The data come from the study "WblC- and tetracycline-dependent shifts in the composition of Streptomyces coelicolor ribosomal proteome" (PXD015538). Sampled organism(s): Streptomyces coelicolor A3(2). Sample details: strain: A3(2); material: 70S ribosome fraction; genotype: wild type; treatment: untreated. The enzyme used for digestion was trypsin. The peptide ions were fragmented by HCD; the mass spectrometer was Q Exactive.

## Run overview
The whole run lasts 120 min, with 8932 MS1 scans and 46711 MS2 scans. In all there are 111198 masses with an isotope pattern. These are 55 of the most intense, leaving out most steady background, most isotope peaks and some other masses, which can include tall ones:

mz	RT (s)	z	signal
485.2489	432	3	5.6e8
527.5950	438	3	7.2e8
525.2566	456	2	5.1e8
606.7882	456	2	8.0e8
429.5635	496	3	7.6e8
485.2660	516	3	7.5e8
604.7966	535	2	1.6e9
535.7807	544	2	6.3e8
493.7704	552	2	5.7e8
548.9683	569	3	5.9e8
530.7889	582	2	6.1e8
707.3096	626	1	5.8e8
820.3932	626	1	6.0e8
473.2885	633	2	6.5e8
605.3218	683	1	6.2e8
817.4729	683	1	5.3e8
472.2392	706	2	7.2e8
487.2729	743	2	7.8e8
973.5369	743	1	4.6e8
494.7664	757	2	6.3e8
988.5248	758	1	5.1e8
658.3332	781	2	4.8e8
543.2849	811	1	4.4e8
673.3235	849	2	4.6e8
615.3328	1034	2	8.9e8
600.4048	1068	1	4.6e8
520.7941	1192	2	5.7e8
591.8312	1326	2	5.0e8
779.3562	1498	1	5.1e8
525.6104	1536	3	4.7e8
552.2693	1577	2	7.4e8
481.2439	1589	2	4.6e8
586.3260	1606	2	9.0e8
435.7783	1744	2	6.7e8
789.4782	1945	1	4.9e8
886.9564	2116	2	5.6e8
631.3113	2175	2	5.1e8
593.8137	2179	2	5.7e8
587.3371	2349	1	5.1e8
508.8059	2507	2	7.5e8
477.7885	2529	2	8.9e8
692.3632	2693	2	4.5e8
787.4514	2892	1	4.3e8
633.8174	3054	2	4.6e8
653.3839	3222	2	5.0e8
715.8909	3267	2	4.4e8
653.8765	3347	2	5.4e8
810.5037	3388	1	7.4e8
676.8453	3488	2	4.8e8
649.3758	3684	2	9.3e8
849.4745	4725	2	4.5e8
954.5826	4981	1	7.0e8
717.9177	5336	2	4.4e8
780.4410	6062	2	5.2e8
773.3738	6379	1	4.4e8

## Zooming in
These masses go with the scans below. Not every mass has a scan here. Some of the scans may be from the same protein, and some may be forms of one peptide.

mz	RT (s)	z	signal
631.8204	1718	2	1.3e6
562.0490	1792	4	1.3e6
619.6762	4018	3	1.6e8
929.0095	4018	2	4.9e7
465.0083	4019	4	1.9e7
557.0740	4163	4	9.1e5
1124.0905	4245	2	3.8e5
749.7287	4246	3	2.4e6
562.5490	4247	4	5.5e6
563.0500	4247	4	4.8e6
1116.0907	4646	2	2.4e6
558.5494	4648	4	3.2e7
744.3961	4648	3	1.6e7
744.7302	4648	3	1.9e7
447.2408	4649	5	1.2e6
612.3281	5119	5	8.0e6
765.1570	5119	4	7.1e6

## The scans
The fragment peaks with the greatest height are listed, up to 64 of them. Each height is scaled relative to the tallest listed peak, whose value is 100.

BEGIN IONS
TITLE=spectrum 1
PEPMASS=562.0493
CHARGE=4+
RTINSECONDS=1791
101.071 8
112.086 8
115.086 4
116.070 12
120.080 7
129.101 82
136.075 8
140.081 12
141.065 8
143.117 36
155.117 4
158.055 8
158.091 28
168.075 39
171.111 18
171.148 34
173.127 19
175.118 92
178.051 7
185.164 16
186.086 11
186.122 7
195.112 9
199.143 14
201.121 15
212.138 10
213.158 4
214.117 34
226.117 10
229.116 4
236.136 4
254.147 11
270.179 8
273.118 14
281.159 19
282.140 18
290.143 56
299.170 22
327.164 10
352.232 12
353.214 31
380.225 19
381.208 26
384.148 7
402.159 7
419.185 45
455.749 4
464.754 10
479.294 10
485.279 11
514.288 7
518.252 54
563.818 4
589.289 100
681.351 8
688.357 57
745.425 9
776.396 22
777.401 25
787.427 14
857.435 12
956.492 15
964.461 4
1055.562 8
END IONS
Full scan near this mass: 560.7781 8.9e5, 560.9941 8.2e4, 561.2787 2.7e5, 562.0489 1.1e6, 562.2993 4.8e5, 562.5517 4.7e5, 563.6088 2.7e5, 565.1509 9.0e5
ID: QGLVVSDK(+57.02)MDKTVVVAVEDR
Confidence: doubtful, 20%
Other candidates: QGLVVSDKMDK(+57.02)TVVVAVEDR, doubtful, 5%
The peaks do not settle the modification site.
Ion assignments, taking the likeliest candidate:
mz,ion
175.12,y(1)
290.14,y(2)
419.19,y(3)
518.25,y(4)
589.29,y(5)
688.36,y(6)
787.43,y(7)
681.35,y(12)^2
186.09,b(2)
299.17,b(3)
273.12,y(2)-NH3
402.16,y(3)-NH3
168.08,b(2)-H2O
281.16,b(3)-H2O
282.14,b(3)-NH3
380.23,b(4)-H2O
381.21,b(4)-NH3
479.29,b(5)-H2O
101.07,a(1)
158.09,a(2)
143.12,int. GL-CO
171.11,int. GL
171.15,int. VV-CO
173.13,int. TV-CO
185.16,int. LV-CO
199.14,int. VV
201.12,int. TV
213.16,int. LV
229.12,int. VE
270.18,int. GLV
112.09,imm R-NH3

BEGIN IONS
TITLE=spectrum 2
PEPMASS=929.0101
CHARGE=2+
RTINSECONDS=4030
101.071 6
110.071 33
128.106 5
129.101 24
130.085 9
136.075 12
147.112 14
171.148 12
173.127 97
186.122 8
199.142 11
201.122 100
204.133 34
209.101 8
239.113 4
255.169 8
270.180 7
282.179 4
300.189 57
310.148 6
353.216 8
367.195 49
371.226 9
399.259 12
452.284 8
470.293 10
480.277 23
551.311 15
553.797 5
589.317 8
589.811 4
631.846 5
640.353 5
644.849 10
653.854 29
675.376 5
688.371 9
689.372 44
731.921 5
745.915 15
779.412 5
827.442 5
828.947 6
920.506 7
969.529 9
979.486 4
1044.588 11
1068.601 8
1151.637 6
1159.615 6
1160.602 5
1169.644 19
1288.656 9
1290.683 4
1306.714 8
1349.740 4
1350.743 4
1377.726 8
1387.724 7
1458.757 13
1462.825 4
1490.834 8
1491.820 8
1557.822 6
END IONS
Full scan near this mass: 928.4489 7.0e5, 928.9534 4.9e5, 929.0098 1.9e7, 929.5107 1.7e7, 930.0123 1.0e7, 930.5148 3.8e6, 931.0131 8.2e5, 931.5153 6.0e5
ID: TVVVAVEDRVTHALYGK
Confidence: confident, 99%
Ion assignments:
mz,ion
147.11,y(1)
204.13,y(2)
367.20,y(3)
480.28,y(4)
551.31,y(5)
688.37,y(6)
1044.59,y(9)
1159.62,y(10)
1288.66,y(11)
1387.72,y(12)
1458.76,y(13)
1557.82,y(14)
779.41,y(14)^2
828.95,y(15)^2
201.12,b(2)
300.19,b(3)
399.26,b(4)
470.29,b(5)
969.53,b(9)
1068.60,b(10)
1169.64,b(11)
653.85,b(12)^2
1377.73,b(13)
689.37,b(13)^2
1490.83,b(14)
745.92,b(14)^2
827.44,b(15)^2
129.10,y(1)-H2O
130.09,y(1)-NH3
186.12,y(2)-H2O
282.18,b(3)-H2O
452.28,b(5)-H2O
1151.64,b(11)-H2O
644.85,b(12)-H2O^2
173.13,a(2)
1349.74,a(13)
1462.83,a(14)
171.15,int. VV-CO
199.14,int. VV
209.10,int. HA
239.11,int. TH
270.18,int. VVA
310.15,int. THA
110.07,imm H
136.08,imm Y
1350.74,a(13) M+1

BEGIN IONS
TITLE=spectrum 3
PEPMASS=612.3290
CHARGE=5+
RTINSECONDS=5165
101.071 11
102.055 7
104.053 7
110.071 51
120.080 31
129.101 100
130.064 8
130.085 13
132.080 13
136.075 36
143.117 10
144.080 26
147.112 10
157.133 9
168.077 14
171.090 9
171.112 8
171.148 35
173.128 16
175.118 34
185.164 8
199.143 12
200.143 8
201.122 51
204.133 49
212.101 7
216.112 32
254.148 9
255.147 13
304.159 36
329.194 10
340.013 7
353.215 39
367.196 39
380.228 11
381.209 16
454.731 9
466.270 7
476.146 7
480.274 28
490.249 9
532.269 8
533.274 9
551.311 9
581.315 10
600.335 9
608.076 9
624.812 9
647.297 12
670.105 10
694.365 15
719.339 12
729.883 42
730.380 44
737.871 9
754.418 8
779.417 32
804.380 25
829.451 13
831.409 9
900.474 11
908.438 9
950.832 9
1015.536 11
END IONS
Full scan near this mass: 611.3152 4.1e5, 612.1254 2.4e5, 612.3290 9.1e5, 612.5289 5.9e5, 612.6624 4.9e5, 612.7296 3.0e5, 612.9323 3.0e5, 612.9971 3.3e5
Against scan 2, the neutral mass is about 1200.60 Da heavier. Recurring here: scan 2's y(1), y(2), y(3), y(4), y(5) and y(14)^2.
ID: QGLVVSDKMDKTVVVAVEDRVTHALYGK
Confidence: fairly confident, 90%
Ion assignments:
mz,ion
147.11,y(1)
204.13,y(2)
367.20,y(3)
480.27,y(4)
551.31,y(5)
694.37,y(12)^2
729.88,y(13)^2
779.42,y(14)^2
129.10,y(1)-H2O
130.09,y(1)-NH3
168.08,b(2)-H2O
380.23,b(4)-H2O
381.21,b(4)-NH3
101.07,a(1)
102.06,imm E
104.05,imm M
110.07,imm H
136.08,imm Y
730.38,y(13)^2 M+1

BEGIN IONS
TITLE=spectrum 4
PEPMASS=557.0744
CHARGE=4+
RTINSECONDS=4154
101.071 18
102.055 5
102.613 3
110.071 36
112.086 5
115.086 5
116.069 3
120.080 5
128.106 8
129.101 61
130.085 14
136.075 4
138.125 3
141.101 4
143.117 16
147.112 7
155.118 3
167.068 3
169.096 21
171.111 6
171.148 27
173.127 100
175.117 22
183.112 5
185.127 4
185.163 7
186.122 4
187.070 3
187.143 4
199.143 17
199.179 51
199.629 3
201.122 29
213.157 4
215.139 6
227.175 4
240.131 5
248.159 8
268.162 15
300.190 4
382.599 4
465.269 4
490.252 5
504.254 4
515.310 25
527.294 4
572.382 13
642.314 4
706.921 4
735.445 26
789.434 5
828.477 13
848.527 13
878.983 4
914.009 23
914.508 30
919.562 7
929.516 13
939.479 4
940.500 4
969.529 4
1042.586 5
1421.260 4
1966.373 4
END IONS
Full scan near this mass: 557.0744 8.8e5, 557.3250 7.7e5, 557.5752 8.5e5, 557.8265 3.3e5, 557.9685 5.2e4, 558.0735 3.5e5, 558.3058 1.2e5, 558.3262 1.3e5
Against scan 2, the neutral mass is about 368.26 Da heavier. The peaks in common include that scan's b(2), b(3) and b(9). Shifted by that mass: that scan's y(2) to 572.38 (y(5) here), y(3) to 735.45 (y(6) here), y(4) to 848.53 (y(7) here), y(5) to 919.56 (y(8) here).
ID: TVVVAVEDRVTHALYGKVIR
Confidence: confident, 99%
Ion assignments:
mz,ion
175.12,y(1)
572.38,y(5)
735.45,y(6)
848.53,y(7)
919.56,y(8)
706.92,y(12)^2
914.01,y(16)^2
201.12,b(2)
300.19,b(3)
969.53,b(9)
183.11,b(2)-H2O
173.13,a(2)
102.06,imm E
110.07,imm H
112.09,imm R-NH3
136.08,imm Y
914.51,y(16)^2 M+1

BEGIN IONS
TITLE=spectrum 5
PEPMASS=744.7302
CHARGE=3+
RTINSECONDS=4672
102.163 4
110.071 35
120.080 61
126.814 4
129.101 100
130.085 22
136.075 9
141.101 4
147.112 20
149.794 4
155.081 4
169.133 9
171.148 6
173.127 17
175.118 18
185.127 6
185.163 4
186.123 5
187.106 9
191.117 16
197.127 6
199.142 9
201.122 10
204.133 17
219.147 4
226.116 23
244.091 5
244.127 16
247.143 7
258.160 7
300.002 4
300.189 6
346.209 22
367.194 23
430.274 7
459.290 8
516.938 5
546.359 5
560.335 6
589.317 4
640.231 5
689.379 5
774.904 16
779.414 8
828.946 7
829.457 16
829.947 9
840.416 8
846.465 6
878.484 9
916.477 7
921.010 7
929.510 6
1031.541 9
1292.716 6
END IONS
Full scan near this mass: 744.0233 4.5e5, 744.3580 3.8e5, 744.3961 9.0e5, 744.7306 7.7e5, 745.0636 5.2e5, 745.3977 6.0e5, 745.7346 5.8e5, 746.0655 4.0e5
ID: MDKTVVVAVEDRVTHALYGK at M+1
Confidence: fairly confident, 90%
Ion assignments:
mz,ion
147.11,y(1)
204.13,y(2)
367.19,y(3)
779.41,y(14)^2
828.95,y(15)^2
878.48,y(16)^2
129.10,y(1)-H2O
130.09,y(1)-NH3
186.12,y(2)-H2O
187.11,y(2)-NH3
300.19,int. TVV
110.07,imm H
136.08,imm Y

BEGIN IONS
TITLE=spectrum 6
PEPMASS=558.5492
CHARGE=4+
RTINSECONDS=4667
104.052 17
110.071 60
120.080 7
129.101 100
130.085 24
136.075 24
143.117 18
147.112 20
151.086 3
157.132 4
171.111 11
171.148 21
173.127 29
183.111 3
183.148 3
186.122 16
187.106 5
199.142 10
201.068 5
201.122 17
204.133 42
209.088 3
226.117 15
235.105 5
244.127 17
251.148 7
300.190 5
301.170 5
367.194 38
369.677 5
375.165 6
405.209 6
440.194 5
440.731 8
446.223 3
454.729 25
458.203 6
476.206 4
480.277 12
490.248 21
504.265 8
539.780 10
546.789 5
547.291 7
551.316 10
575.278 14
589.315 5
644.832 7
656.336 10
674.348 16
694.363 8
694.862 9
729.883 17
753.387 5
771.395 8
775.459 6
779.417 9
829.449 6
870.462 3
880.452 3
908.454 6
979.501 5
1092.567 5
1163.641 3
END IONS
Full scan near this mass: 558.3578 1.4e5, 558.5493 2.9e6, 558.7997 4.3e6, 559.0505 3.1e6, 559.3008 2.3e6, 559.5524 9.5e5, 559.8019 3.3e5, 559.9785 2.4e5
Compared with scan 2, the neutral mass is about 374.16 Da heavier. The peaks in common include scan 2's y(1), y(2), y(3), y(4), y(5) and y(14)^2. Moved by the same mass: scan 2's b(2) to 575.28 (b(5) here), b(3) to 674.35 (b(6) here).
ID: MDKTVVVAVEDRVTHALYGK
Confidence: confident, 99%
Ion assignments:
mz,ion
147.11,y(1)
204.13,y(2)
367.19,y(3)
480.28,y(4)
551.32,y(5)
644.83,y(11)^2
694.36,y(12)^2
729.88,y(13)^2
779.42,y(14)^2
375.17,b(3)
575.28,b(5)
674.35,b(6)
129.10,y(1)-H2O
130.09,y(1)-NH3
186.12,y(2)-H2O
187.11,y(2)-NH3
458.20,b(4)-H2O
656.34,b(6)-H2O
143.12,int. VA-CO
171.11,int. VA
171.15,int. VV-CO
173.13,int. TV-CO
183.11,int. TV-H2O
199.14,int. VV
201.12,int. TV
244.13,int. DK
300.19,int. TVV
405.21,int. ALYG
104.05,imm M
110.07,imm H
136.08,imm Y
694.86,y(12)^2 M+1

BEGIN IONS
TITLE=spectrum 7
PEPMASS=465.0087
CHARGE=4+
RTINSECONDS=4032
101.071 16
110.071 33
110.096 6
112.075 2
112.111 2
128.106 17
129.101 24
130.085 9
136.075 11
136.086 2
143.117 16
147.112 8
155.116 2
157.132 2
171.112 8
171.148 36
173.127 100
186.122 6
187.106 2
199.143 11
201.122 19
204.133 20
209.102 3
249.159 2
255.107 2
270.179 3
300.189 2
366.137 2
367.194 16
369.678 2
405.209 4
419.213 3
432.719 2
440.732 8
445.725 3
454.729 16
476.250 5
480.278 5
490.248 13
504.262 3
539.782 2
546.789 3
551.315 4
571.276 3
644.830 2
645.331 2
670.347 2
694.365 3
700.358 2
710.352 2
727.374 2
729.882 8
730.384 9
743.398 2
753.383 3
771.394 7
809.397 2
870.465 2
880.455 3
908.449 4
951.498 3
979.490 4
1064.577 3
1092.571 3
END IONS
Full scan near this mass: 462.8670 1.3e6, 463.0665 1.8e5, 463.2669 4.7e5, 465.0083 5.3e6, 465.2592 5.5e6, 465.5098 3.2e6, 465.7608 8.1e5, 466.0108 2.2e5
Same neutral mass as scan 2, in a different charge state and at about the same time. The peaks in common include that scan's b(2), b(3), y(1), y(2), y(3), y(4) and y(5).
ID: TVVVAVEDRVTHALYGK
Confidence: confident, 99%
Ion assignments:
mz,ion
147.11,y(1)
204.13,y(2)
367.19,y(3)
480.28,y(4)
551.32,y(5)
644.83,y(11)^2
694.37,y(12)^2
729.88,y(13)^2
201.12,b(2)
300.19,b(3)
129.10,y(1)-H2O
130.09,y(1)-NH3
186.12,y(2)-H2O
187.11,y(2)-NH3
173.13,a(2)
143.12,int. VA-CO
171.11,int. VA
171.15,int. VV-CO
199.14,int. VV
209.10,int. HA
270.18,int. VVA
405.21,int. ALYG
110.07,imm H
136.08,imm Y
645.33,y(11)^2 M+1
730.38,y(13)^2 M+1

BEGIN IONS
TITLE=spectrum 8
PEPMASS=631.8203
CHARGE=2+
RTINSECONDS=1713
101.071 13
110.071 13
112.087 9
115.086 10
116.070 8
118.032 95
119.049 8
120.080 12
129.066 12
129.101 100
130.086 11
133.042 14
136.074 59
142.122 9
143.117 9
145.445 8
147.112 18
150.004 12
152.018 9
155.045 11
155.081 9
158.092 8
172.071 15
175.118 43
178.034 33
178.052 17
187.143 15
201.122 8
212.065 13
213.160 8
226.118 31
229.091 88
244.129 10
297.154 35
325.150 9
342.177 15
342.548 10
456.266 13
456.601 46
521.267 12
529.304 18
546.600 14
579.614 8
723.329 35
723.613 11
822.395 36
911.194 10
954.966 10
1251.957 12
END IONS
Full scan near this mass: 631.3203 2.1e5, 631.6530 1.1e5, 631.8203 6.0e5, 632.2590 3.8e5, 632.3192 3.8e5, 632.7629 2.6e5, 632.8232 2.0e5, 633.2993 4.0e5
ID: (+43.01)-QGLVVSDKMDK
Confidence: leaning, 75%
Ion assignments:
mz,ion
147.11,y(1)
521.27,y(4)
723.33,y(6)
822.40,y(7)
172.07,b(1)
229.09,b(2)
342.18,b(3)
129.10,y(1)-H2O
130.09,y(1)-NH3
244.13,y(2)-H2O
212.07,b(2)-NH3
325.15,b(3)-NH3
101.07,imm Q

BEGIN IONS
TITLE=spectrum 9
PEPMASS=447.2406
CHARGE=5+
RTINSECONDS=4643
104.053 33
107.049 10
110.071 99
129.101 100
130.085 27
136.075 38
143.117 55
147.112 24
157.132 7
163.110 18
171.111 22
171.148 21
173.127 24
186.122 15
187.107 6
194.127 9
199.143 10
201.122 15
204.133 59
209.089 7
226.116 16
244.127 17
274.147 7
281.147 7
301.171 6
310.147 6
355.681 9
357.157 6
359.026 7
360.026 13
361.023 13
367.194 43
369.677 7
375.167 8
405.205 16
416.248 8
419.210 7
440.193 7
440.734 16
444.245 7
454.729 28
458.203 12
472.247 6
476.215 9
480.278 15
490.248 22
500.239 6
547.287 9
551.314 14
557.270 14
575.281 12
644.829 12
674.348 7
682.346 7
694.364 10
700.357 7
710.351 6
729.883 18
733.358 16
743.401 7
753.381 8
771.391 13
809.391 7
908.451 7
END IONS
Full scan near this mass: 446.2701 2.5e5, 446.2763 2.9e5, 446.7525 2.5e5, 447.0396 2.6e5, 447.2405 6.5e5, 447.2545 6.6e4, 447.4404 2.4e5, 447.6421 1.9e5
ID: MDKTVVVAVEDRVTHALYGK at M+1
Confidence: confident, 99%
Ion assignments:
mz,ion
147.11,y(1)
204.13,y(2)
367.19,y(3)
480.28,y(4)
551.31,y(5)
644.83,y(11)^2
694.36,y(12)^2
729.88,y(13)^2
375.17,b(3)
476.22,b(4)
575.28,b(5)
674.35,b(6)
129.10,y(1)-H2O
130.09,y(1)-NH3
186.12,y(2)-H2O
187.11,y(2)-NH3
357.16,b(3)-H2O
458.20,b(4)-H2O
557.27,b(5)-H2O
547.29,a(5)
143.12,int. VA-CO
171.11,int. VA
171.15,int. VV-CO
173.13,int. TV-CO
199.14,int. VV
201.12,int. TV
244.13,int. DK
310.15,int. THA
444.25,int. DKTV
472.25,int. DRVT
500.24,int. VEDR
104.05,imm M
110.07,imm H
136.08,imm Y

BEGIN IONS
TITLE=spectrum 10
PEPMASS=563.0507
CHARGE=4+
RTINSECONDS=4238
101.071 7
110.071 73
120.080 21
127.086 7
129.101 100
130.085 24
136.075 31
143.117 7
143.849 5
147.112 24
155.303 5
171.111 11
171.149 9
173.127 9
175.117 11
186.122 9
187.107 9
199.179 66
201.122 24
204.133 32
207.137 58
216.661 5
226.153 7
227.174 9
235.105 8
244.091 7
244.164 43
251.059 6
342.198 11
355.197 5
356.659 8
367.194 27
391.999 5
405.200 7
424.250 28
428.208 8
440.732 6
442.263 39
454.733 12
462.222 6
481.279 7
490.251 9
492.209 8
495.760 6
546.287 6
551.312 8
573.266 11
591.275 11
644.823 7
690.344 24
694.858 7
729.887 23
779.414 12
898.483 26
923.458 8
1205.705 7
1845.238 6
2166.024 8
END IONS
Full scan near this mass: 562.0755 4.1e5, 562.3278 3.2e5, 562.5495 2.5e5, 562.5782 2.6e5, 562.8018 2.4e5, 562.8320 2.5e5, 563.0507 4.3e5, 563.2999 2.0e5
ID: M(+15.99)DKTVVVAVEDRVTHALYGK at M+2
Confidence: fairly confident, 90%
Ion assignments:
mz,ion
147.11,y(1)
204.13,y(2)
367.19,y(3)
551.31,y(5)
644.82,y(11)^2
779.41,y(14)^2
492.21,b(4)
591.28,b(5)
690.34,b(6)
729.89,b(13)^2
129.10,y(1)-H2O
130.09,y(1)-NH3
186.12,y(2)-H2O
187.11,y(2)-NH3
428.21,b(4)-CH4SO
573.27,b(5)-H2O
110.07,imm H
136.08,imm Y

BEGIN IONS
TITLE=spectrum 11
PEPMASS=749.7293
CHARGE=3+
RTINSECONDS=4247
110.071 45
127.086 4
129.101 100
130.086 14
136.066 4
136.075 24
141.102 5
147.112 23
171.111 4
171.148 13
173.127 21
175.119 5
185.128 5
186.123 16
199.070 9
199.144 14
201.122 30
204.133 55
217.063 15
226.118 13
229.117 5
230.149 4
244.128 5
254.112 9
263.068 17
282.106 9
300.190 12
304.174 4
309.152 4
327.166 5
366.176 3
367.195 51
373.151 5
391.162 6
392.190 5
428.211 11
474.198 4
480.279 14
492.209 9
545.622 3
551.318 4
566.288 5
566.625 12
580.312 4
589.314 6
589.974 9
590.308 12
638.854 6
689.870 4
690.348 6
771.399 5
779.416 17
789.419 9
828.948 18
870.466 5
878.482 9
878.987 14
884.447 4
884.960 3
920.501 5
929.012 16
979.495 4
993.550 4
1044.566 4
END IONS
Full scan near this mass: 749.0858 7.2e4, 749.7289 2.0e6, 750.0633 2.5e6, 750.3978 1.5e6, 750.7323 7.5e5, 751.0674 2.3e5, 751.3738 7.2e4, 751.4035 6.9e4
Against scan 6, the neutral mass is about 16.00 Da heavier. The peaks in common include that scan's y(1), y(2), y(3), y(4), y(5) and y(14)^2. Shifted by that mass: that scan's b(3) to 391.16, b(6) to 690.35.
ID: M(+15.99)DKTVVVAVEDRVTHALYGK
Confidence: confident, 99%
Ion assignments:
mz,ion
147.11,y(1)
204.13,y(2)
367.20,y(3)
480.28,y(4)
551.32,y(5)
580.31,y(10)^2
779.42,y(14)^2
828.95,y(15)^2
878.48,y(16)^2
929.01,y(17)^2
263.07,b(2)
391.16,b(3)
492.21,b(4)
690.35,b(6)
789.42,b(7)
884.45,b(16)^2
129.10,y(1)-H2O
130.09,y(1)-NH3
186.12,y(2)-H2O
870.47,y(8)-H2O
920.50,y(17)-NH3^2
199.07,b(2)-CH4SO
327.17,b(3)-CH4SO
373.15,b(3)-H2O
428.21,b(4)-CH4SO
474.20,b(4)-H2O
771.40,b(7)-H2O
171.11,int. VA
171.15,int. VV-CO
173.13,int. TV-CO
185.13,int. AL
199.14,int. VV
201.12,int. TV
229.12,int. VE
230.15,int. KT
244.13,int. DK
300.19,int. TVV
110.07,imm H
136.08,imm Y
878.99,y(16)^2 M+1

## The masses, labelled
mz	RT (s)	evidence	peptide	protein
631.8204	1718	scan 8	(+43.01)-QGLVVSDKMDK (uncertain)	rpsQ, if the peptide is right
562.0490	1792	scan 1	QGLVVSDK(+57.02)MDKTVVVAVEDR (only a guess)	rpsQ, if the peptide is right
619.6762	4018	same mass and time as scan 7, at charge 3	TVVVAVEDRVTHALYGK	rpsQ
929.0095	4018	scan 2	TVVVAVEDRVTHALYGK	rpsQ
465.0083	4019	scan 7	TVVVAVEDRVTHALYGK	rpsQ
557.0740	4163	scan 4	TVVVAVEDRVTHALYGKVIR	rpsQ
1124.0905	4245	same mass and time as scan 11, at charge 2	M(+15.99)DKTVVVAVEDRVTHALYGK	rpsQ
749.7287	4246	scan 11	M(+15.99)DKTVVVAVEDRVTHALYGK	rpsQ
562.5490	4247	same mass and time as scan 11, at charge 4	M(+15.99)DKTVVVAVEDRVTHALYGK	rpsQ
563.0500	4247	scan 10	M(+15.99)DKTVVVAVEDRVTHALYGK at M+2	rpsQ
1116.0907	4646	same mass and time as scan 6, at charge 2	MDKTVVVAVEDRVTHALYGK	rpsQ
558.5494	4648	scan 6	MDKTVVVAVEDRVTHALYGK	rpsQ
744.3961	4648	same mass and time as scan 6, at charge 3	MDKTVVVAVEDRVTHALYGK	rpsQ
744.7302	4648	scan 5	MDKTVVVAVEDRVTHALYGK at M+1	rpsQ
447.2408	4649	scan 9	MDKTVVVAVEDRVTHALYGK at M+1	rpsQ
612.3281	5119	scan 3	QGLVVSDKMDKTVVVAVEDRVTHALYGK	rpsQ
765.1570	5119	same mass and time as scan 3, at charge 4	QGLVVSDKMDKTVVVAVEDRVTHALYGK	rpsQ

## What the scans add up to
- Scans 2, 3, 4, 5, 6, 7, 9, 10 and 11: 4 peptides of Small ribosomal subunit protein uS17 (rpsQ, Q9L0D1). These scans cover residues 21-51 of its 95 residues. Scans 1 and 8 may belong here too.